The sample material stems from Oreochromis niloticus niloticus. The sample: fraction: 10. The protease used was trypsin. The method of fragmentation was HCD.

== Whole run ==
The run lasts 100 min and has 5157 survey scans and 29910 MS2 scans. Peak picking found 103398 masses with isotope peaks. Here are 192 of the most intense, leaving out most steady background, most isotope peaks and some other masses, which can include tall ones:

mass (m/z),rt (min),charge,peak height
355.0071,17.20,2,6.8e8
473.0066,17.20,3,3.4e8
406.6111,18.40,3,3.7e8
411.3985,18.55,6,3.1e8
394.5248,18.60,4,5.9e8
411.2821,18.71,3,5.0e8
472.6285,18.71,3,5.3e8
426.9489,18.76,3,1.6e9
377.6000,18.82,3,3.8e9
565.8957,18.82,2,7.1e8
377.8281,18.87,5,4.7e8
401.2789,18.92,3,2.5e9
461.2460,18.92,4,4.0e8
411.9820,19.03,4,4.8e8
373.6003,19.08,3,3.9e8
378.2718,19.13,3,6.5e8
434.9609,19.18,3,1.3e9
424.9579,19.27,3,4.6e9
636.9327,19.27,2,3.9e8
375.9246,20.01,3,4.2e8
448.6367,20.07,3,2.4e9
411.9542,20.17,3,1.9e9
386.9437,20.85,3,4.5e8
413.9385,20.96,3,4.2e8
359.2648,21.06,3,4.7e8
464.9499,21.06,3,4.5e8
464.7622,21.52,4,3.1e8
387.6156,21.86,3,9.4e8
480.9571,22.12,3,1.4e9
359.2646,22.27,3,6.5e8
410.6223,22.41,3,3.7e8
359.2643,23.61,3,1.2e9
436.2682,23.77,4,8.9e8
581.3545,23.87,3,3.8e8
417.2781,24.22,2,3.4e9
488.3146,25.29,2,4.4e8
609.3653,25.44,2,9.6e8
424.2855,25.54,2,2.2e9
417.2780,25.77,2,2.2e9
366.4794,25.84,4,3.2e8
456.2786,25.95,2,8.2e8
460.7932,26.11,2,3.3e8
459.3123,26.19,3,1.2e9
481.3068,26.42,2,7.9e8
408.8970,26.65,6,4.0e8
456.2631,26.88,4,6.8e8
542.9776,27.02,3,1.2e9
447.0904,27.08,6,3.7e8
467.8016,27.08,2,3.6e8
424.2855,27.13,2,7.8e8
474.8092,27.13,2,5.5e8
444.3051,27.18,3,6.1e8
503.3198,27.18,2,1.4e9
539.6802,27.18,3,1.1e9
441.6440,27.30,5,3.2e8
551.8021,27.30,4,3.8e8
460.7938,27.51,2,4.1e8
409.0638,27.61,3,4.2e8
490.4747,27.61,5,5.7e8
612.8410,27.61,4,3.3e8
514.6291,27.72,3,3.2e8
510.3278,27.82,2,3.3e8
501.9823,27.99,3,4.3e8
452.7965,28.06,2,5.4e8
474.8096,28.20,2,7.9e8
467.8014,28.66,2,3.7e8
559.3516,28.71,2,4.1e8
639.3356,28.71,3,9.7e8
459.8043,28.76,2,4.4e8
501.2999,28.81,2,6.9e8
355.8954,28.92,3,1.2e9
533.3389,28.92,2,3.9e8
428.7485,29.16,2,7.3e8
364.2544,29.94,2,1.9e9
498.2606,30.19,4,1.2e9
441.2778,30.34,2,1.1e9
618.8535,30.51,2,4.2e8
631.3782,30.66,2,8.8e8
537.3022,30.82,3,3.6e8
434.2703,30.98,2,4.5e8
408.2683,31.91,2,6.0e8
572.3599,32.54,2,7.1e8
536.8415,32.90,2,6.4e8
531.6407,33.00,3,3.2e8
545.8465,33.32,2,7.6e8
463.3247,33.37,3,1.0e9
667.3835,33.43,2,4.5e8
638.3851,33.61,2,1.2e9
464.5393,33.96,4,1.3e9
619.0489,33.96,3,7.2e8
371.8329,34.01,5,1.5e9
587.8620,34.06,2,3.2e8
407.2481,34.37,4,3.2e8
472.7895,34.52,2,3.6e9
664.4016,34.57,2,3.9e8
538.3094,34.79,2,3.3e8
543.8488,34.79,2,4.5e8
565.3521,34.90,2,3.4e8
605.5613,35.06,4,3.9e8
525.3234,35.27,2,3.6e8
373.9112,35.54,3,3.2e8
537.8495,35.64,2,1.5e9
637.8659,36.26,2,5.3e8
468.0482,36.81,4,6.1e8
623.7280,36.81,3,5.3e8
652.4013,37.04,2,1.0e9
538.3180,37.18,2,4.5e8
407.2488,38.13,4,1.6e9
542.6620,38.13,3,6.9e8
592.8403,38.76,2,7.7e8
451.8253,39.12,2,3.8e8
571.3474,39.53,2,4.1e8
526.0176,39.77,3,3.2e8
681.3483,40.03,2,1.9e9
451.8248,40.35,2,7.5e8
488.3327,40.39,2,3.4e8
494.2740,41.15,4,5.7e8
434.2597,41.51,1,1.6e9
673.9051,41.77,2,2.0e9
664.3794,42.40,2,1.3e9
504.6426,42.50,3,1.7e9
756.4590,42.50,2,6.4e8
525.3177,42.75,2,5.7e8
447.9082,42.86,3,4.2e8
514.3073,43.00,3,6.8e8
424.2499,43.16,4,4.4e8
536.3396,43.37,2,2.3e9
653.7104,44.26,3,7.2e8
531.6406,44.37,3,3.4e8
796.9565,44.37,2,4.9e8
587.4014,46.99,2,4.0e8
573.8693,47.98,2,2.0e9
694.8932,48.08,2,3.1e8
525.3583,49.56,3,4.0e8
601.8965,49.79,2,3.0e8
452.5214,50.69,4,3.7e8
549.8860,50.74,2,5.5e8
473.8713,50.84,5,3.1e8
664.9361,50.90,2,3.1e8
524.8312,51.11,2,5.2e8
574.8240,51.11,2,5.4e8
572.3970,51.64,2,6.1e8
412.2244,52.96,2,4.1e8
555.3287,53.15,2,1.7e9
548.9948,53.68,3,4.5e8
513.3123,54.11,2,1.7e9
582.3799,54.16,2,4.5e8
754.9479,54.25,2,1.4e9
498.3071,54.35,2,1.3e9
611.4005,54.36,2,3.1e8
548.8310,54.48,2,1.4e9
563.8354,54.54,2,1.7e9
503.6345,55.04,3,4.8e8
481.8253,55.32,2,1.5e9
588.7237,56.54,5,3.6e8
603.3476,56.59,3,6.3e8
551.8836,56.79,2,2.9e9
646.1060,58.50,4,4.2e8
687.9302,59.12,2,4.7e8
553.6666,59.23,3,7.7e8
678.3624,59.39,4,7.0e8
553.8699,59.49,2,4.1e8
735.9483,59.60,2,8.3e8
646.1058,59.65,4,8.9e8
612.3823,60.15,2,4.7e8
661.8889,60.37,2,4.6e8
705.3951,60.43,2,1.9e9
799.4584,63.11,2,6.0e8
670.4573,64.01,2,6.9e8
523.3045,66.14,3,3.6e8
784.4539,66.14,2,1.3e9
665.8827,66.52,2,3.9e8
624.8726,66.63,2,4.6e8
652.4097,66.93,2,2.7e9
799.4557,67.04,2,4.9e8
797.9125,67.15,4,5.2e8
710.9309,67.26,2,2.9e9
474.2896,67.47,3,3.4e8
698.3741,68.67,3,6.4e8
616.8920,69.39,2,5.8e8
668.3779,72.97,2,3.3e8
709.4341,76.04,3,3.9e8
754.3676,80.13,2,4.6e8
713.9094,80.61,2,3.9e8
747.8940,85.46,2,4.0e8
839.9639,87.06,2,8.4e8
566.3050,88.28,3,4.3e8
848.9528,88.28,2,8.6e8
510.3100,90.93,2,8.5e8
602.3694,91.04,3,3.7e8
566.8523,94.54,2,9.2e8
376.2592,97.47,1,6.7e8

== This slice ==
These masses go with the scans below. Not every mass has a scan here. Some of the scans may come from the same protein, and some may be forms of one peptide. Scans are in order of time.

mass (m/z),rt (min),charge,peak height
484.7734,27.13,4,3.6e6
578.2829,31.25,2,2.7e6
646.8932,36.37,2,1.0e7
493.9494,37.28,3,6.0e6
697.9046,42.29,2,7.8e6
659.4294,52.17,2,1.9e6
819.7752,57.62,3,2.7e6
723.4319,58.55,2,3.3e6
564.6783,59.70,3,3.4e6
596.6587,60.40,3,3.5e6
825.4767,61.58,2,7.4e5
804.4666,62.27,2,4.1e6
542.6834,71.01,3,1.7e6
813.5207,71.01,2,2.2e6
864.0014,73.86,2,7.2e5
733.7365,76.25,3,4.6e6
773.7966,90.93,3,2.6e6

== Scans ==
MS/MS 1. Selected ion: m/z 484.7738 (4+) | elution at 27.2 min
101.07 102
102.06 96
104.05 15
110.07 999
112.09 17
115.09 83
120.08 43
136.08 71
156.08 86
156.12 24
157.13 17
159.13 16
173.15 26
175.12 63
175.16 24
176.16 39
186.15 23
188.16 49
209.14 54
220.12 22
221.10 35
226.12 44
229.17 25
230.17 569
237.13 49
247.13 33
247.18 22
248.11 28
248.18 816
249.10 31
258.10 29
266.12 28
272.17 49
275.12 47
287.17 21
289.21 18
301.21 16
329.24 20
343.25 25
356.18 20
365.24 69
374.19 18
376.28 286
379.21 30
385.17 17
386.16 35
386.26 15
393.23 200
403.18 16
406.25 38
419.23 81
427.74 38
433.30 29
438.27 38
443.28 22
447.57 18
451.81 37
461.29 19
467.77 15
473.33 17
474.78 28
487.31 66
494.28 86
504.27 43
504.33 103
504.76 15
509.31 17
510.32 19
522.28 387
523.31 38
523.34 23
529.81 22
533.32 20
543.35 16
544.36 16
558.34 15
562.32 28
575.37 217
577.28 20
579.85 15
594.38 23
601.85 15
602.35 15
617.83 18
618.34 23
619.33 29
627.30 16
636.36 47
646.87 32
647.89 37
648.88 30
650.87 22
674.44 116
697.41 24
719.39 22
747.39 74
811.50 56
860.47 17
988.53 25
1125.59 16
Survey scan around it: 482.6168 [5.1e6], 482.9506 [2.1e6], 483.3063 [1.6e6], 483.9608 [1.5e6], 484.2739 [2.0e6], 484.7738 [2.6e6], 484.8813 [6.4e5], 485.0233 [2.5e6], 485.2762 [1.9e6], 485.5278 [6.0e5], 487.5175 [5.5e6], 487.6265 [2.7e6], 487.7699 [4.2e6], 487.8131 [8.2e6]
Assignments: 101.07 [immonium Q]; 102.06 [immonium E]; 110.07 [immonium H]; 136.08 [immonium Y]; 209.14 [internal HV-CO]; 226.12 [internal PQ]; 230.17 [intact tag]; 237.13 [internal HV]; 247.13 [internal HH-CO]; 266.12 [internal QH]; 275.12 [internal HH]; 365.24 [a1]; 374.19 [internal HHV]; 376.28 [y1]; 379.21 [internal LQH]; 393.23 [b1]; 403.18 [internal QHH]; 406.25 [y5^2+]; 474.78 [y6^2+]; 487.31 [y2-NH3]; 494.28 [a2]; 504.27 [b2-H2O]; 504.33 [y2]; 522.28 [b2]; 558.34 [y3-NH3]; 575.37 [y3]; 619.33 [b3]; 650.87 [y9-NH3^2+]; 674.44 [y4]; 719.39 [a4]; 747.39 [b4]; 811.50 [y5]; 860.47 [b5]; 988.53 [b6]; 1125.59 [b7]
Ranked matches:
1. [+229.1629]-YEPQLQHHVAQK[+229.1629] - 99%
From: UDP-N-acetylhexosamine pyrophosphorylase (UAP1, I3J2Z6)

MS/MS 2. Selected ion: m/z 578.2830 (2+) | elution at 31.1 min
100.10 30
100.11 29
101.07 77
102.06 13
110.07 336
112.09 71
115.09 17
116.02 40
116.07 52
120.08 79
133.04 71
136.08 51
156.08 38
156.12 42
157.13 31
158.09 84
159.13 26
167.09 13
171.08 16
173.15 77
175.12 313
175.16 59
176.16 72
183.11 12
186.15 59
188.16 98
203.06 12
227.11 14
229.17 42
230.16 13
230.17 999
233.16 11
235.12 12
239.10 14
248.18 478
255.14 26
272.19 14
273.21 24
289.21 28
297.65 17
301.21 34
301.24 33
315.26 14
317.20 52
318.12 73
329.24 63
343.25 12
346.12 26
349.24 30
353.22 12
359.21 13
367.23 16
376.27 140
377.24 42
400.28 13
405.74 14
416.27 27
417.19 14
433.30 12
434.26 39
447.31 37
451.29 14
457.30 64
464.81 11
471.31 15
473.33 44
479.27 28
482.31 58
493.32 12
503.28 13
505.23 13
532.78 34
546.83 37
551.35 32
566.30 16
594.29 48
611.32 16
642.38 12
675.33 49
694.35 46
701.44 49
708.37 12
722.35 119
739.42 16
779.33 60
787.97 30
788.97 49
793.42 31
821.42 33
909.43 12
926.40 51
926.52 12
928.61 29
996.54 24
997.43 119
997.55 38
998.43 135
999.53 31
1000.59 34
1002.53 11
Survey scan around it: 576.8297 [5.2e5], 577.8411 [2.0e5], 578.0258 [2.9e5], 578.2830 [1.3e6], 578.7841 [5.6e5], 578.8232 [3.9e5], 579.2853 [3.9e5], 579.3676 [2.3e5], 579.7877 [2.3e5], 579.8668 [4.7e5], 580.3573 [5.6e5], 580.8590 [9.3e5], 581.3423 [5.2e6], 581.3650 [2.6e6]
Assignments: 101.07 [immonium Q]; 112.09 [immonium R-NH3]; 120.08 [immonium F]; 133.04 [immonium C(cam)]; 158.09 [y1-NH3]; 175.12 [y1]; 230.17 [intact tag]; 318.12 [y2-NH3]; 349.24 [a1]; 377.24 [b1]; 417.19 [y3-NH3]; 434.26 [b2]; 566.30 [a3]; 594.29 [b3]; 694.35 [a4]; 722.35 [b4]; 779.33 [y6]; 793.42 [a5]; 821.42 [b5]
Ranked matches:
1. [+229.1629]-FGC[+57.0215]QVC[+57.0215]R - 75%
From: Prostamide/prostaglandin F synthase (prxl2b, I3J8C0), if the peptide is right

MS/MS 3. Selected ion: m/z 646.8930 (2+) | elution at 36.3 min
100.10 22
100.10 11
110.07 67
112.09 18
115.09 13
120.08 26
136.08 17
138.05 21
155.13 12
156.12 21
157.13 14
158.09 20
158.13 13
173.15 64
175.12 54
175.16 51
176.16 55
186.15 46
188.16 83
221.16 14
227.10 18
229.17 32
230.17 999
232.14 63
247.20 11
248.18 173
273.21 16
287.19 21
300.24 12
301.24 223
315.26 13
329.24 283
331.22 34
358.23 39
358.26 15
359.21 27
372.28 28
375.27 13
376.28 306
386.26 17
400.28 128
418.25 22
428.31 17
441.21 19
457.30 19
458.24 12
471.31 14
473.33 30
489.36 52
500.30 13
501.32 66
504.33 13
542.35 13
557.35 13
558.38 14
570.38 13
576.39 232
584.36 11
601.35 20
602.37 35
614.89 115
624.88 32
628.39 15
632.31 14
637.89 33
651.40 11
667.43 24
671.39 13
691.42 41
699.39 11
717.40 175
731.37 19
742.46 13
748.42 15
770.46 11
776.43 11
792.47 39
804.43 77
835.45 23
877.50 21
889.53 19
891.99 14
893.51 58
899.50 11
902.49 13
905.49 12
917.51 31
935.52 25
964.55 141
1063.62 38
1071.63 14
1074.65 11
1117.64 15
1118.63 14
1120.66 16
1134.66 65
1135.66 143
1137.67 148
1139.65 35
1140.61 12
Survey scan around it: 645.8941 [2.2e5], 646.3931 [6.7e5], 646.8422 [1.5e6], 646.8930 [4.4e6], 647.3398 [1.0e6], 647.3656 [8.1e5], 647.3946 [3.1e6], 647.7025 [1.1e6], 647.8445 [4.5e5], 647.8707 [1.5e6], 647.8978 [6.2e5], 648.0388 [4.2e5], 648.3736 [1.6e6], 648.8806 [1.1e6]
Assignments: 230.17 [intact tag]; 301.24 [a1]; 329.24 [b1]; 358.26 [y1-H2O]; 372.28 [a2]; 376.28 [y1]; 400.28 [b2]; 473.33 [a3]; 489.36 [y2]; 501.32 [b3]; 558.38 [y3-H2O]; 576.39 [y3]; 584.36 [b4-H2O]; 602.37 [b4]; 637.89 [prec-H2O^2+]; 691.42 [y4]; 699.39 [b5-H2O]; 717.40 [b5]; 776.43 [a6]; 792.47 [y5]; 804.43 [b6]; 893.51 [y6]; 899.50 [b7-H2O]; 917.51 [b7]; 964.55 [y7]
Ranked matches:
1. [+229.1629]-VATTDSIK[+229.1629] - 99%
From: Vitellogenin domain-containing protein (apobb.1, A0A669ERS5)
Further peaks fit a co-eluting peptide: [+229.1629]-GVNTFSPEGR/2 at m/z 646.84, with 175.12 [y1]; 232.14 [y2]; 386.26 [b2]; 458.24 [y4]; 500.30 [b3]; 601.35 [b4]; 748.42 [b5]; 835.45 [b6]

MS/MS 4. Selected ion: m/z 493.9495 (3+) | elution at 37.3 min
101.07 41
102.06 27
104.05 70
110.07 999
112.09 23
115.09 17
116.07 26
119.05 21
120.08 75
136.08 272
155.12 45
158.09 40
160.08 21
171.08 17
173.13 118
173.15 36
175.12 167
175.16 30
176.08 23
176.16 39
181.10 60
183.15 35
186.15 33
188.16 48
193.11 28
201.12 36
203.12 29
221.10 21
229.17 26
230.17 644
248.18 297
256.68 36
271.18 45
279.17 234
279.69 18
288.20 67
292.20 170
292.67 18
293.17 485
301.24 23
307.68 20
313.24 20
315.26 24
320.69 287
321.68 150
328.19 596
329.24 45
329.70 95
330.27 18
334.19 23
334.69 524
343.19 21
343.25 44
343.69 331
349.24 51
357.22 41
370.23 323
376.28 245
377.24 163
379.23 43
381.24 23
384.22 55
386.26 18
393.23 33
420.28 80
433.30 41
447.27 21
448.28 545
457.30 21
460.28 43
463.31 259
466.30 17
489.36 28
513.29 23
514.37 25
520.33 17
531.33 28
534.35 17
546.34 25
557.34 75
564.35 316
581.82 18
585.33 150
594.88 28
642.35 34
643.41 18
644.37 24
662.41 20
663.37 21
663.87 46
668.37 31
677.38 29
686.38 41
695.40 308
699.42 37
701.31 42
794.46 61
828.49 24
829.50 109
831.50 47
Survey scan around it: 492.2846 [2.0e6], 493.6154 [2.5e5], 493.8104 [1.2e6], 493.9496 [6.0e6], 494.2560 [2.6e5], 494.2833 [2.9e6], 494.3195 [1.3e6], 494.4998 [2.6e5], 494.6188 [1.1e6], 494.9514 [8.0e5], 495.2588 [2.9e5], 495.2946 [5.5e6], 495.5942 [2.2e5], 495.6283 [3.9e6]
Assignments: 104.05 [immonium M]; 110.07 [immonium H]; 120.08 [immonium F]; 173.13 [internal TV-CO]; 201.12 [internal TV]; 230.17 [intact tag]; 293.17 [b3^2+]; 334.69 [b4-H2O^2+]; 343.69 [b4^2+]; 349.24 [a1]; 376.28 [y1]; 377.24 [b1]; 384.22 [b5-H2O^2+]; 393.23 [b5^2+]; 420.28 [a2]; 448.28 [b2]; 463.31 [y2]; 546.34 [y3-H2O]; 557.34 [a3]; 564.35 [y3]; 585.33 [b3]; 668.37 [b4-H2O]; 677.38 [y4-H2O]; 686.38 [b4]; 695.40 [y4]; 794.46 [y5]
Ranked matches:
1. [+229.1629]-FAHTVMTSK[+229.1629] - 99%
From: Inter-alpha-trypsin inhibitor heavy chain H3 (itih3, A0A669D271)

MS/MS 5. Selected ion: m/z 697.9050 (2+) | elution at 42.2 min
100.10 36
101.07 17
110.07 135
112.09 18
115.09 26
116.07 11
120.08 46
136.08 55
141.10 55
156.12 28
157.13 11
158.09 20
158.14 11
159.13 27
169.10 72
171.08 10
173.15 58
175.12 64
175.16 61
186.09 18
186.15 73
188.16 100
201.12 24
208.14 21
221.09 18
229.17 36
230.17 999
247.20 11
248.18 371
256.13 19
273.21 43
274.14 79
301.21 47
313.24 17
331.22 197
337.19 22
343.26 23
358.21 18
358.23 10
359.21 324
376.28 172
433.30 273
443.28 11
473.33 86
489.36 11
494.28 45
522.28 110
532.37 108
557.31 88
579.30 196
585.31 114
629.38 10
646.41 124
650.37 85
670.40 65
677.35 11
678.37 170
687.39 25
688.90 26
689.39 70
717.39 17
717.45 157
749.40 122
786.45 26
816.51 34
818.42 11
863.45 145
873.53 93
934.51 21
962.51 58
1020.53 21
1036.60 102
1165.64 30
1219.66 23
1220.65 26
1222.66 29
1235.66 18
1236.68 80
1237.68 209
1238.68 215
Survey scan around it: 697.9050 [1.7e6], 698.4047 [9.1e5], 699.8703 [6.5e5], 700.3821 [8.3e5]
Assignments: 136.08 [immonium Y]; 158.09 [internal AN-CO]; 186.09 [internal AN]; 221.09 [internal YG]; 230.17 [intact tag]; 331.22 [a1]; 359.21 [b1]; 376.28 [y1]; 433.30 [y2]; 494.28 [a2]; 522.28 [b2]; 532.37 [y3]; 579.30 [b3]; 629.38 [y4-NH3]; 646.41 [y4]; 650.37 [a4]; 678.37 [b4]; 688.90 [prec-H2O^2+]; 689.39 [prec-NH3^2+]; 717.45 [y5]; 749.40 [b5]; 816.51 [y6]; 863.45 [b6]; 873.53 [y7]; 934.51 [a7]; 962.51 [b7]; 1036.60 [y8]
Ranked matches:
1. [+229.1629]-EYGVANVGK[+229.1629] - 99%
From: Vitellogenin domain-containing protein (apobb.1, A0A669ERS5)

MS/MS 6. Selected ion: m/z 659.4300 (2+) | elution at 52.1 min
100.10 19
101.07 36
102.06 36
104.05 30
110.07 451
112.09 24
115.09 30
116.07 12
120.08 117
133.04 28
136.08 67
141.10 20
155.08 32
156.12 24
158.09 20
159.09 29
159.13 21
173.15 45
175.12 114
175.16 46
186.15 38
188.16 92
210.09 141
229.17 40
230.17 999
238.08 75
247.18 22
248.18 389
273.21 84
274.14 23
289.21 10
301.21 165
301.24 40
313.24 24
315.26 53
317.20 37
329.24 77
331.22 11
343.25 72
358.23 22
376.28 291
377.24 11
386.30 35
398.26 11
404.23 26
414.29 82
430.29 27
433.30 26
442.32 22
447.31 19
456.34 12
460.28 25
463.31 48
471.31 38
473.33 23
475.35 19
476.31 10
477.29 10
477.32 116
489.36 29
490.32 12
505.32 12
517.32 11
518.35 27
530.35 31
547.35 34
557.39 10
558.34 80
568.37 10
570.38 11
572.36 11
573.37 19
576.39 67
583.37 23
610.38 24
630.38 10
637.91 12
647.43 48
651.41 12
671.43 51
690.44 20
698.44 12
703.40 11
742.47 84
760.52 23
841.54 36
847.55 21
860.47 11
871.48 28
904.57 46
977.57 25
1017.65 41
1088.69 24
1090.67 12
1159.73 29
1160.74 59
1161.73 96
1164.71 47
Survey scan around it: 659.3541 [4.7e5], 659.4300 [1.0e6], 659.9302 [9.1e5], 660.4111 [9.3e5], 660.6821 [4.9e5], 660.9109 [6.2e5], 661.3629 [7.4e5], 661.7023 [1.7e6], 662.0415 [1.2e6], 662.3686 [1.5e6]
Assignments: 230.17 [intact tag]; 273.21 [a1]; 301.21 [b1]; 376.28 [y1]; 386.30 [a2]; 414.29 [b2]; 471.31 [b3]; 475.35 [y2]; 576.39 [y3]; 647.43 [y4]; 671.43 [b5]; 742.47 [b6]; 847.55 [y6]; 904.57 [y7]; 1017.65 [y8]
Ranked matches:
1. [+229.1629]-ALGISATVK[+229.1629] - 70%
2. [+229.1629]-ALGSIATVK[+229.1629] - 15%
From: Prostamide/prostaglandin F synthase (prxl2b, I3J8C0), if the peptide is right

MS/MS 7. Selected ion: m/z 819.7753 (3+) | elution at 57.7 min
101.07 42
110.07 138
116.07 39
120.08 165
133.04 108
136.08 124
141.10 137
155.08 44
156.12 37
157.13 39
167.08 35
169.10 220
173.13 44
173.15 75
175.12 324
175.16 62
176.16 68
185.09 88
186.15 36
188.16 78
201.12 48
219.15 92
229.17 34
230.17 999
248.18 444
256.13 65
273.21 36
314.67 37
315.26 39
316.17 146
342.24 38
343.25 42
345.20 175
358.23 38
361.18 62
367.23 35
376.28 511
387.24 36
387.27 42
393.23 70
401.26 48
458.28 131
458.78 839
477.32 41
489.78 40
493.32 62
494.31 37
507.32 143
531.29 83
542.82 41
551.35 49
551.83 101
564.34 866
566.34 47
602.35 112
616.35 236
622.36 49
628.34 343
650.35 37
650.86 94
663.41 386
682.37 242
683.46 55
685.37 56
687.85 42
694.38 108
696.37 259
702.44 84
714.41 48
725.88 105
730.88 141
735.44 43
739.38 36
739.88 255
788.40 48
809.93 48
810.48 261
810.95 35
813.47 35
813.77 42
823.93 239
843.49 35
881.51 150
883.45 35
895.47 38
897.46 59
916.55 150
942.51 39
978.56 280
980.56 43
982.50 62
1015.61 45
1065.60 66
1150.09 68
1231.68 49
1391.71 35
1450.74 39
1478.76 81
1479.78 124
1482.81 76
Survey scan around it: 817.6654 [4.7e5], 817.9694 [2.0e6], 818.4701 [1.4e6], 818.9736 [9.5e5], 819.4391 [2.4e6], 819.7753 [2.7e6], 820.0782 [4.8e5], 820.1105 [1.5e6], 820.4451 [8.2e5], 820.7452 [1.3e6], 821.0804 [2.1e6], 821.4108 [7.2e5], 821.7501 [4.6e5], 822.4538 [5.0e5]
Assignments: 120.08 [immonium F]; 133.04 [immonium C(cam)]; 141.10 [internal PA-CO]; 167.08 [internal SP-H2O]; 169.10 [internal PA]; 185.09 [internal SP]; 230.17 [intact tag]; 256.13 [internal SPA]; 316.17 [internal PAF]; 345.20 [b1]; 376.28 [y1]; 401.26 [b3^2+]; 458.78 [b4^2+]; 489.78 [y7^2+]; 507.32 [y2]; 542.82 [b6-H2O^2+]; 551.83 [b6^2+]; 564.34 [y3]; 616.35 [b7^2+]; 663.41 [y4]; 687.85 [b8-NH3^2+]; 696.37 [b8^2+]; 730.88 [b9-H2O^2+]; 739.88 [b9^2+]; 788.40 [b10^2+]; 810.48 [y5]; 813.77 [prec-NH3^3+]; 823.93 [b11^2+]; 881.51 [y6]; 897.46 [b12^2+]; 916.55 [b4]; 978.56 [y7]; 1015.61 [b5]; 1065.60 [y8]; 1478.76 [b9]
Ranked matches:
1. [+229.1629]-DK[+229.1629]VDVSEC[+57.0215]SPAFVGMK[+229.1629] at M+1 - 99%
From: Vitellogenin domain-containing protein (apobb.1, A0A669ERS5)

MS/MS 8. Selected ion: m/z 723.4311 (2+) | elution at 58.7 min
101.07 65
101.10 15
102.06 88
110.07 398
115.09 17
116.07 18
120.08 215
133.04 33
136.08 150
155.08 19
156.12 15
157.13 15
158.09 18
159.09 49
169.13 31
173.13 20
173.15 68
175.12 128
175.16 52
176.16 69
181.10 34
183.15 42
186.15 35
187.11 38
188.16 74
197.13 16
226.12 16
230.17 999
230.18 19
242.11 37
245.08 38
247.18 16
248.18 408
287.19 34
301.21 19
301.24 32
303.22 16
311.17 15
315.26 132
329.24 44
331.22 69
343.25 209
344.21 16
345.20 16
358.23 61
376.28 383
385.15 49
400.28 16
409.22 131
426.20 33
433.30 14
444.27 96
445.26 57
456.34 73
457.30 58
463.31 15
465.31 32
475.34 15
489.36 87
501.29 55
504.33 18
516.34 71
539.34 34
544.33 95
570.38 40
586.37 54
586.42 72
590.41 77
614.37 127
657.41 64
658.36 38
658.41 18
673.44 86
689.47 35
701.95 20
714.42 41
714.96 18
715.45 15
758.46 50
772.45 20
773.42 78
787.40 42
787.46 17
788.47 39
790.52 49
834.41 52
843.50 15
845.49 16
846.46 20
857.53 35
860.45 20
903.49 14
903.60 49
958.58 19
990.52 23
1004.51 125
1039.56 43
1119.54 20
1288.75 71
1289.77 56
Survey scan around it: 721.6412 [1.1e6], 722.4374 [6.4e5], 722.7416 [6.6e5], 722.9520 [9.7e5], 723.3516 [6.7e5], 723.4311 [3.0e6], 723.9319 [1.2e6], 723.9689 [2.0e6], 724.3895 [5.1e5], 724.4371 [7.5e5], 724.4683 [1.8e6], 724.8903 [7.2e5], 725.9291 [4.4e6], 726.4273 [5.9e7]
Assignments: 230.17 [intact tag]; 315.26 [a1]; 343.25 [b1]; 376.28 [y1]; 456.34 [b2]; 489.36 [y2]; 586.42 [y3]; 673.44 [y4]; 714.42 [prec-H2O^2+]; 773.42 [b5]; 788.47 [y5]; 860.45 [b6]; 903.49 [y6]; 990.52 [y7]
Ranked matches:
1. [+229.1629]-ILSDDSPLK[+229.1629] - 99%
From: UV excision repair protein RAD23 (RAD23B, I3KCI8)

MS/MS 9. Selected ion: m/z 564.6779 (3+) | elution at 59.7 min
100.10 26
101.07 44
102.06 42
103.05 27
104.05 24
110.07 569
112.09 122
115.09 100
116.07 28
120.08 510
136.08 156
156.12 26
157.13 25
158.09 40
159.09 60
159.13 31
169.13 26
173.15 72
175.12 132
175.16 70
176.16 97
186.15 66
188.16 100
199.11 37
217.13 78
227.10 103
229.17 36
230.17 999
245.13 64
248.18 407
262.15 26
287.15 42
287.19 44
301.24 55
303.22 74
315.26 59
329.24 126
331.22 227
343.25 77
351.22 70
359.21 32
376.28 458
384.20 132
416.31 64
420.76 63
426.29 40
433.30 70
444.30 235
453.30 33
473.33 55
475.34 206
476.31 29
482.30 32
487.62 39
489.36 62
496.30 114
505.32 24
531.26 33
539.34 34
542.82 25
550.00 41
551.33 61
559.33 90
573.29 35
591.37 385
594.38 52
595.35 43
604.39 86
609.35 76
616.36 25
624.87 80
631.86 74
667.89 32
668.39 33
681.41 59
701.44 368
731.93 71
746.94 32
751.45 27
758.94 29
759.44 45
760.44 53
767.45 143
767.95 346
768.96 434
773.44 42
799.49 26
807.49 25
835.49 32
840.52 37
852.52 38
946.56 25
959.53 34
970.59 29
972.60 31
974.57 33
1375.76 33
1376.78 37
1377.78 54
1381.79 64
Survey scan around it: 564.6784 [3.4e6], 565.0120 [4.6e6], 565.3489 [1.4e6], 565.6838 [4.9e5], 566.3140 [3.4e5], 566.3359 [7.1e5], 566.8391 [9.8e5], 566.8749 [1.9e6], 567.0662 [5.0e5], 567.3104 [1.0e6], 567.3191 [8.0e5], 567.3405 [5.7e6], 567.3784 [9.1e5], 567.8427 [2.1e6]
Assignments: 102.06 [immonium E]; 112.09 [immonium R-NH3]; 120.08 [immonium F]; 230.17 [intact tag]; 303.22 [a1]; 331.22 [b1]; 351.22 [y4^2+]; 376.28 [y1]; 416.31 [a2]; 420.76 [y5-NH3^2+]; 426.29 [b2-H2O]; 444.30 [b2]; 475.34 [y2]; 496.30 [b6^2+]; 542.82 [y7-NH3^2+]; 551.33 [y7^2+]; 591.37 [b3]; 604.39 [y3]; 609.35 [b8^2+]; 616.36 [y8-NH3^2+]; 624.87 [y8^2+]; 681.41 [y9^2+]; 701.44 [y4]; 807.49 [a5]; 835.49 [b5]; 840.52 [y5-NH3]; 974.57 [b6-NH3]
Ranked matches:
1. [+229.1629]-TIFPFRPEVK[+229.1629] - 99%
From: Vitellogenin domain-containing protein (apobb.1, A0A669ERS5)

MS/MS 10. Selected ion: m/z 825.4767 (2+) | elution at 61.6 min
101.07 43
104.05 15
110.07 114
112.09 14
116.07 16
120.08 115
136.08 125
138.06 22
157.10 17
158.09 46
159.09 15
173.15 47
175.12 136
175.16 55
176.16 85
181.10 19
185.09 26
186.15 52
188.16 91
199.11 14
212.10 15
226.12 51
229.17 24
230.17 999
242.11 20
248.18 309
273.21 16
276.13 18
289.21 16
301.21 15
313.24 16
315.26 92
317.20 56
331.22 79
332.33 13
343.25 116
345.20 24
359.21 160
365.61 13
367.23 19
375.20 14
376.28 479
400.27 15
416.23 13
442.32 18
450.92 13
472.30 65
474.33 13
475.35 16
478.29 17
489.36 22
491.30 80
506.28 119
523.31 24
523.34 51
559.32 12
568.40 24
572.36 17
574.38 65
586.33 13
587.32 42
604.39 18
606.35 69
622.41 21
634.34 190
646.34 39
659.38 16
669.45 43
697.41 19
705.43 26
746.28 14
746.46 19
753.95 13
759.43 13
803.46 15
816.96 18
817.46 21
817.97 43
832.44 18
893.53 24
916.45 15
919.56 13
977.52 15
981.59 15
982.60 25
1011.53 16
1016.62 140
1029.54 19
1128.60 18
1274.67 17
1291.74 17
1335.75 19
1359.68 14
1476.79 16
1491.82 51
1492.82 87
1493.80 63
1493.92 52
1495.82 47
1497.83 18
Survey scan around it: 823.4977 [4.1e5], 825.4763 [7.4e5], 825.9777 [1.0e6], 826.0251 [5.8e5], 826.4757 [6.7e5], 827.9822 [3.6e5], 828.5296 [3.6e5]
Assignments: 101.07 [immonium Q]; 120.08 [immonium F]; 230.17 [intact tag]; 331.22 [a1]; 359.21 [b1]; 376.28 [y1]; 478.29 [a2]; 491.30 [y2]; 506.28 [b2]; 604.39 [y3]; 606.35 [a3]; 634.34 [b3]; 705.43 [y4]; 816.96 [prec-NH3^2+]; 817.46 [prec-NH3^2+ iso1]; 832.44 [b5]; 919.56 [y6]; 1016.62 [y7]; 1029.54 [b7-NH3]; 1291.74 [y9]
Ranked matches:
1. [+229.1629]-EFQPTLTIDK[+229.1629] - 99%
From: UDP-N-acetylhexosamine pyrophosphorylase (UAP1, I3J2Z6)

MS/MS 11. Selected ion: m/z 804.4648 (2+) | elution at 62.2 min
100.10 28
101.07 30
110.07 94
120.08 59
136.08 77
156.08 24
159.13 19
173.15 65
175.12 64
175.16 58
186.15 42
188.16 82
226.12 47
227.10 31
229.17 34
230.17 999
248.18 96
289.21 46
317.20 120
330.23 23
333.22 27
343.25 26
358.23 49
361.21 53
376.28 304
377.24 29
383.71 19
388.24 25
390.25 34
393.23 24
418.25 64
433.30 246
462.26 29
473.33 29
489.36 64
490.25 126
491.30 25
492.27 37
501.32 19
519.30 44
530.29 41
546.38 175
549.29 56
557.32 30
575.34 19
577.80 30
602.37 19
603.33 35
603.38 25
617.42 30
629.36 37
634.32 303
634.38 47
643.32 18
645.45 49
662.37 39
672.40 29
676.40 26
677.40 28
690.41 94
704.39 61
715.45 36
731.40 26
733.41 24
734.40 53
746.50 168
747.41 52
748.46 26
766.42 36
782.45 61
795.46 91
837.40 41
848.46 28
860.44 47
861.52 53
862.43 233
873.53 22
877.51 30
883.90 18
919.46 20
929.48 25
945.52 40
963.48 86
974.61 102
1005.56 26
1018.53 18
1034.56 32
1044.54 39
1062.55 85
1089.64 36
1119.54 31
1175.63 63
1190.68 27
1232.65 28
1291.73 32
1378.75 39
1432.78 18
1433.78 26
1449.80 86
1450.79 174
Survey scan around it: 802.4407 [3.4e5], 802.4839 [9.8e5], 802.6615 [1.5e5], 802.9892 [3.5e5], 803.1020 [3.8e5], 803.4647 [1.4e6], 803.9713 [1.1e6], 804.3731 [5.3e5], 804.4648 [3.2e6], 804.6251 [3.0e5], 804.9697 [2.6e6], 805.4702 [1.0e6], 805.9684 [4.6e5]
Assignments: 230.17 [intact tag]; 289.21 [a1]; 317.20 [b1]; 376.28 [y1]; 390.25 [a2]; 418.25 [b2]; 433.30 [y2]; 491.30 [a3]; 519.30 [b3]; 546.38 [y3]; 634.32 [b4]; 645.45 [y4]; 746.50 [y5]; 747.41 [b5]; 795.46 [prec-H2O^2+]; 861.52 [y6]; 862.43 [b6]; 963.48 [b7]; 974.61 [y7]; 1034.56 [a8]; 1044.54 [b8-H2O]; 1062.55 [b8]; 1089.64 [y8]; 1175.63 [b9]; 1190.68 [y9]; 1232.65 [b10]; 1291.73 [y10]
Ranked matches:
1. [+229.1629]-STTDLDTVLGK[+229.1629] - 99%
From: Aminoacyl tRNA synthetase complex interacting multifunctional protein 2 (AIMP2, I3J1U1)
Further peaks fit a co-eluting peptide: [+229.1629]-MEIQEMQLK[+229.1629]/2 at m/z 804.45, with 489.36 [y2]; 490.25 [b2]; 617.42 [y3]; 731.40 [b4]; 748.46 [y4]; 860.44 [b5]; 877.51 [y5]; 1005.56 [y6]; 1119.54 [b7]

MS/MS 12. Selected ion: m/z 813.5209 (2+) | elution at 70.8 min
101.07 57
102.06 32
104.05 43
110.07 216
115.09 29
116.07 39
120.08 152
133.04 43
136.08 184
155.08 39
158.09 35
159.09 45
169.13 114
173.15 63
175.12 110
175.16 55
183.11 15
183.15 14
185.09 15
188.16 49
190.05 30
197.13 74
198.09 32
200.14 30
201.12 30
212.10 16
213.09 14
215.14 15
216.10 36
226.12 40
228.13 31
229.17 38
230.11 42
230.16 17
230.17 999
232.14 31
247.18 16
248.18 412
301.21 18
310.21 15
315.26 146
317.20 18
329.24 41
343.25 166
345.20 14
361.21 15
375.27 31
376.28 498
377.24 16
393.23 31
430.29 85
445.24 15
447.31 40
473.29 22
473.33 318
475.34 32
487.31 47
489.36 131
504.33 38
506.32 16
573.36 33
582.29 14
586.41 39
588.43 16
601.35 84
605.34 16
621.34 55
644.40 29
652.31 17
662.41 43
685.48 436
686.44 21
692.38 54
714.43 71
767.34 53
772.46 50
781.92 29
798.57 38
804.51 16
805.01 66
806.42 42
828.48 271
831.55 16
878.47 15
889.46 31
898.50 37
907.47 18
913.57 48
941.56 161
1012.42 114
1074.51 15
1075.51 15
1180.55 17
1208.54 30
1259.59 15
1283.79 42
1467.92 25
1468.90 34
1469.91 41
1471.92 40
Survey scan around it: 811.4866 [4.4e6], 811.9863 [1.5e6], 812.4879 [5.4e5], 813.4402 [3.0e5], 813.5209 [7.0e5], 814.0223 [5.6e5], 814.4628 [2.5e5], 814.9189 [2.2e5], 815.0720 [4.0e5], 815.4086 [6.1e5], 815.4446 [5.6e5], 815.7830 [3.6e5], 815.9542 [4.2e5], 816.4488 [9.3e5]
Assignments: 230.17 [intact tag]; 310.21 [internal IPV]; 315.26 [a1]; 343.25 [b1]; 376.28 [y1]; 430.29 [b2]; 487.31 [b3]; 489.36 [y2]; 573.36 [a4]; 588.43 [y3]; 601.35 [b4]; 685.48 [y4]; 686.44 [a5]; 714.43 [b5]; 798.57 [y5]; 804.51 [prec-H2O^2+]; 805.01 [prec-NH3^2+]; 828.48 [b6]; 913.57 [a7]; 941.56 [b7]; 1283.79 [y10]
Ranked matches:
1. [+229.1629]-ISGNLNIPVIK[+229.1629] - 99%
From: Vitellogenin domain-containing protein (apobb.1, A0A669ERS5)

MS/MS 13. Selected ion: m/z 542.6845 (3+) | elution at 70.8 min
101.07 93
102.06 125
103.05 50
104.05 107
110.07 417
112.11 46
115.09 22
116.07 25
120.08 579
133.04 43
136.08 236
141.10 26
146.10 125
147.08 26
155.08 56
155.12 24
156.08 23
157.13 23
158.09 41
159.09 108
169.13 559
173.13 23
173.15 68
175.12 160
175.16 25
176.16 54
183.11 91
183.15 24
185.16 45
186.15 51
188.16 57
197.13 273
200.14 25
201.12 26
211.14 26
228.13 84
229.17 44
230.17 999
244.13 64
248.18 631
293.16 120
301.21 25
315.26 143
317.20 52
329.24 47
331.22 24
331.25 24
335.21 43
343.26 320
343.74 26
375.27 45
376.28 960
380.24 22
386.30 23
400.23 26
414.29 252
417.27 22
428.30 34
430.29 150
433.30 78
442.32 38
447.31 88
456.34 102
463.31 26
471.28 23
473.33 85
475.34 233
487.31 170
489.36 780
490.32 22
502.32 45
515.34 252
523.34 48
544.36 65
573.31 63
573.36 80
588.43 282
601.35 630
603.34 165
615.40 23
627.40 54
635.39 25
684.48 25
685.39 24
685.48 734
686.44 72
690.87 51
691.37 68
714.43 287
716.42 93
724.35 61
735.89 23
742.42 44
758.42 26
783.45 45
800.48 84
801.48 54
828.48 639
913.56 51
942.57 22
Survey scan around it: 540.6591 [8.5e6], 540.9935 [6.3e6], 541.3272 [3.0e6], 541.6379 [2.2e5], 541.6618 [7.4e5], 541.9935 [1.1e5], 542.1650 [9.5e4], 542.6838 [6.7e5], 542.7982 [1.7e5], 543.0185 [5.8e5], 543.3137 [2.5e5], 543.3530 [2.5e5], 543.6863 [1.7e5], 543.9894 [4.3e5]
Same neutral mass as scan 12, at another charge and at about the same time. The peaks in common include scan 12's b3, b4, b5, b6, y1, y2, y3 and y4.
Assignments: 230.17 [intact tag]; 315.26 [a1]; 343.26 [b1]; 376.28 [y1]; 430.29 [b2]; 487.31 [b3]; 489.36 [y2]; 573.36 [a4]; 588.43 [y3]; 601.35 [b4]; 685.48 [y4]; 686.44 [a5]; 714.43 [b5]; 800.48 [a6]; 828.48 [b6]
Ranked matches:
1. [+229.1629]-ISGNLNIPVIK[+229.1629] - 99%
From: Vitellogenin domain-containing protein (apobb.1, A0A669ERS5)

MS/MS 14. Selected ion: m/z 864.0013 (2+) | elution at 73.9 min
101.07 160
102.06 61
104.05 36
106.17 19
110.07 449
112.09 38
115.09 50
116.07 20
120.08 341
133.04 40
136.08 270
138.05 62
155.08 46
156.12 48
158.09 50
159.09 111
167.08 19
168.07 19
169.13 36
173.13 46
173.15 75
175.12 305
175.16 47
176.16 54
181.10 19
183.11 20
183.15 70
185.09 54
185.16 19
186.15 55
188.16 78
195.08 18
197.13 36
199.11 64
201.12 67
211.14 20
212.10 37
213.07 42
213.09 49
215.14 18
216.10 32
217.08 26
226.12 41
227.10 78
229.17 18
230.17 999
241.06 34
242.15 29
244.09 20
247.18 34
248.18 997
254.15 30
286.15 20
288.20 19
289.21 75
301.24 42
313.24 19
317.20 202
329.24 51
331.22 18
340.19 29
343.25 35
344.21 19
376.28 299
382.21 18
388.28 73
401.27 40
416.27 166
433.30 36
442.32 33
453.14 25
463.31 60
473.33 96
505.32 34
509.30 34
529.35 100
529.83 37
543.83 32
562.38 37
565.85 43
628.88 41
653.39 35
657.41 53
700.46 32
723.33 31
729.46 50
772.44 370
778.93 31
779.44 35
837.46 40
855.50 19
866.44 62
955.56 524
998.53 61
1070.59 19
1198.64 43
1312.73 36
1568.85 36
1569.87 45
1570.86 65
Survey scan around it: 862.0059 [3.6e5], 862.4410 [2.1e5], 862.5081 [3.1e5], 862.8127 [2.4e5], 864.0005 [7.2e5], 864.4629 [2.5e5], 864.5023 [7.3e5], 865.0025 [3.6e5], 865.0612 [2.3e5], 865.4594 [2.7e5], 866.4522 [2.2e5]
Assignments: 101.07 [immonium Q]; 102.06 [immonium E]; 112.09 [immonium R-NH3]; 158.09 [y1-NH3]; 175.12 [y1]; 230.17 [intact tag]; 286.15 [y2-NH3]; 289.21 [a1]; 317.20 [b1]; 340.19 [internal PEL]; 388.28 [a2]; 416.27 [b2]; 529.35 [b3]; 653.39 [internal PELSLL]; 657.41 [b4]; 729.46 [y6]; 772.44 [b5]; 955.56 [y8]; 998.53 [b7]; 1070.59 [y9]
Ranked matches:
1. [+229.1629]-SVLQDPELSLLQR - 99%
From: WD repeat-containing protein 11 (WDR11, A0A669D3Q8)

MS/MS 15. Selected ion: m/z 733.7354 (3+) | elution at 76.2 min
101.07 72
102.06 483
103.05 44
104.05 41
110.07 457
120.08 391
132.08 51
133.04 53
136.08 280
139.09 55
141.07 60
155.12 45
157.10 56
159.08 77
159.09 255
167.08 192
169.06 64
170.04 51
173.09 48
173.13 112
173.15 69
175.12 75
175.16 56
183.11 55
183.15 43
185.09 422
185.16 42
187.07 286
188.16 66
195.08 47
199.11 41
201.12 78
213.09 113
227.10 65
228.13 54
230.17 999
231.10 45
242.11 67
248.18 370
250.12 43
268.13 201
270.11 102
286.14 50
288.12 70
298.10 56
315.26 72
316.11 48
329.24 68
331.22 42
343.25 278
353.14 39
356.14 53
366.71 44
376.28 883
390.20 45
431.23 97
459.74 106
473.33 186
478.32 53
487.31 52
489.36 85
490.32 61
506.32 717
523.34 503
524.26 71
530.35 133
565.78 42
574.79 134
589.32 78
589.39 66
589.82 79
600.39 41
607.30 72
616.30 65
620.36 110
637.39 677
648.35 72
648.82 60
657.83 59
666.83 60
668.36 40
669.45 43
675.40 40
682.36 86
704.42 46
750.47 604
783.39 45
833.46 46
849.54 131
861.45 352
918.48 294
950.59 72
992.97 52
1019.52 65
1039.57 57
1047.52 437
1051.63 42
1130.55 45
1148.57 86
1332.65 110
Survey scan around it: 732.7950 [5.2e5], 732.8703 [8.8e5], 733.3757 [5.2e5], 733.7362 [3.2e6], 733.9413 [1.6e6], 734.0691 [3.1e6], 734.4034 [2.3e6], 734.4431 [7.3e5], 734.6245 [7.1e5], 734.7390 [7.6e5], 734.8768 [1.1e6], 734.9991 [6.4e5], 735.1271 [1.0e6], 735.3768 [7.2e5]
Assignments: 102.06 [immonium E]; 120.08 [immonium F]; 136.08 [immonium Y]; 159.08 [internal EG-CO]; 169.06 [internal EG-H2O]; 173.13 [internal TV-CO]; 183.11 [internal TV-H2O]; 187.07 [internal EG]; 199.11 [internal PE-CO]; 201.12 [internal TV]; 213.09 [internal ET-H2O]; 227.10 [internal PE]; 228.13 [internal LN]; 230.17 [intact tag]; 231.10 [internal ET]; 270.11 [internal GET-H2O]; 288.12 [internal GET]; 298.10 [internal EEG-H2O]; 315.26 [a1]; 316.11 [internal EEG]; 343.25 [b1]; 356.14 [internal PEE]; 376.28 [y1]; 478.32 [a2]; 506.32 [b2]; 523.34 [y2]; 620.36 [y3-NH3]; 637.39 [y3]; 750.47 [y4]; 833.46 [a5]; 849.54 [y5]; 861.45 [b5]; 918.48 [b6]; 950.59 [y6]; 1019.52 [a7]; 1047.52 [b7]; 1051.63 [y7]; 1130.55 [b8-H2O]; 1148.57 [b8]; 1332.65 [b10-H2O]
Ranked matches:
1. [+229.1629]-LYPEEGETTTVLNFK[+229.1629] - 99%
From: Vitellogenin domain-containing protein (apobb.1, A0A669ERS5)

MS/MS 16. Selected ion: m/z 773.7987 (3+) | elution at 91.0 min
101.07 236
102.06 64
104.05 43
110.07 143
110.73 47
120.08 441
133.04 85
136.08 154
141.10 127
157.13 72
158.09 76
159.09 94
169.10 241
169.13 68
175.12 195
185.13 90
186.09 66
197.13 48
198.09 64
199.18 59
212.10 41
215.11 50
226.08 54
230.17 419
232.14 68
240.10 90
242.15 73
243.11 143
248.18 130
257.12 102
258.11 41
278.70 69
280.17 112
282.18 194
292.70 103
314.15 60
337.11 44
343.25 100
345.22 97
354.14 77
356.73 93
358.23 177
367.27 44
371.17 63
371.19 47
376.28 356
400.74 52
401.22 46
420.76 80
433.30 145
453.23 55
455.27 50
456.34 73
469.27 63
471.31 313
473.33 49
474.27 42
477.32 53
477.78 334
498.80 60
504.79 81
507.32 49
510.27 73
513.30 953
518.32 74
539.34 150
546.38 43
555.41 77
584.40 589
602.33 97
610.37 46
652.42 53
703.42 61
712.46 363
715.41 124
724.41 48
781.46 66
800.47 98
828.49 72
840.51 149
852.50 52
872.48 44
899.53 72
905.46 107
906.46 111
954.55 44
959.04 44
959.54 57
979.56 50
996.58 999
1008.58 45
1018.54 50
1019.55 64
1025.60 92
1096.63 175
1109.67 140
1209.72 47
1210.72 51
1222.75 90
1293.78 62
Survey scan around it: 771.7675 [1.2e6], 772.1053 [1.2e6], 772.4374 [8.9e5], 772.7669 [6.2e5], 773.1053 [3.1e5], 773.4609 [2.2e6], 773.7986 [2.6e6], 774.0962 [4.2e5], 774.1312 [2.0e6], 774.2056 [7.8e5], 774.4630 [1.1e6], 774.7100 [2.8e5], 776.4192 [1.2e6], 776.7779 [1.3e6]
Assignments: 101.07 [immonium Q]; 102.06 [immonium E]; 158.09 [y1-NH3]; 175.12 [y1]; 215.11 [y2-NH3]; 230.17 [intact tag]; 232.14 [y2]; 257.12 [internal NAA]; 282.18 [internal LPA]; 314.15 [internal QNA]; 345.22 [y3]; 358.23 [b1]; 371.17 [internal QQN]; 371.19 [internal LQE]; 471.31 [b2]; 474.27 [y4]; 498.80 [y9^2+]; 584.40 [b3]; 602.33 [y5]; 712.46 [b4]; 715.41 [y6]; 828.49 [y7]; 840.51 [b5]; 899.53 [y8]; 954.55 [b6]; 979.56 [y9-NH3]; 996.58 [y9]; 1008.58 [b7-NH3]; 1025.60 [b7]; 1096.63 [b8]; 1109.67 [y10]; 1209.72 [b9]; 1210.72 [b9 iso1]; 1222.75 [y11]; 1293.78 [y12]
Ranked matches:
1. [+229.1629]-QLIQQNAALLPALLQEIGR at M+1 - 99%
From: UV excision repair protein RAD23 (RAD23B, I3KCI8)

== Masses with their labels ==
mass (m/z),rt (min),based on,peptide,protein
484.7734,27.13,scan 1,[+229.1629]-YEPQLQHHVAQK[+229.1629],UAP1
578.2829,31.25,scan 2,[+229.1629]-FGC[+57.0215]QVC[+57.0215]R (uncertain),"prxl2b, if the peptide is right"
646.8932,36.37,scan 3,[+229.1629]-VATTDSIK[+229.1629],apobb.1
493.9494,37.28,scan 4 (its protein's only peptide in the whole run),[+229.1629]-FAHTVMTSK[+229.1629],itih3 (rests on one peptide)
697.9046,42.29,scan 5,[+229.1629]-EYGVANVGK[+229.1629],apobb.1
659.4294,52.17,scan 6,[+229.1629]-ALGISATVK[+229.1629] (uncertain),"prxl2b, if the peptide is right"
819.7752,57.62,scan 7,[+229.1629]-DK[+229.1629]VDVSEC[+57.0215]SPAFVGMK[+229.1629] at M+1,apobb.1
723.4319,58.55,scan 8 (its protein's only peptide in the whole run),[+229.1629]-ILSDDSPLK[+229.1629],RAD23B (rests on one peptide)
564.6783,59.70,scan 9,[+229.1629]-TIFPFRPEVK[+229.1629],apobb.1
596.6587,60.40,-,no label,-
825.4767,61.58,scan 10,[+229.1629]-EFQPTLTIDK[+229.1629],UAP1
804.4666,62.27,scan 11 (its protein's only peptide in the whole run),[+229.1629]-STTDLDTVLGK[+229.1629],AIMP2 (rests on one peptide)
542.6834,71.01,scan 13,[+229.1629]-ISGNLNIPVIK[+229.1629],apobb.1
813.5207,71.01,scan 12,[+229.1629]-ISGNLNIPVIK[+229.1629],apobb.1
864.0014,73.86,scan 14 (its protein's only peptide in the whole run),[+229.1629]-SVLQDPELSLLQR,WDR11 (rests on one peptide)
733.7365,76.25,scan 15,[+229.1629]-LYPEEGETTTVLNFK[+229.1629],apobb.1
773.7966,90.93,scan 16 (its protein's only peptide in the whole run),[+229.1629]-QLIQQNAALLPALLQEIGR at M+1,RAD23B (rests on one peptide)

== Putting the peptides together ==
- Scans 1 and 10: 2 peptides of UDP-N-acetylhexosamine pyrophosphorylase (UAP1, I3J2Z6). These scans cover residues 345-356 and 499-508 of its 524 residues.
- Scans 3, 5, 7, 9, 12, 13 and 15: 6 peptides of Vitellogenin domain-containing protein (apobb.1, A0A669ERS5). These scans cover residues 10-24, 139-147, 797-812, 1116-1123, 1210-1219 and 2232-2242 of its 2460 residues.
- Scans 8 and 16: 2 peptides of UV excision repair protein RAD23 (RAD23B, I3KCI8). These scans cover residues 52-60 and 255-273 of its 369 residues.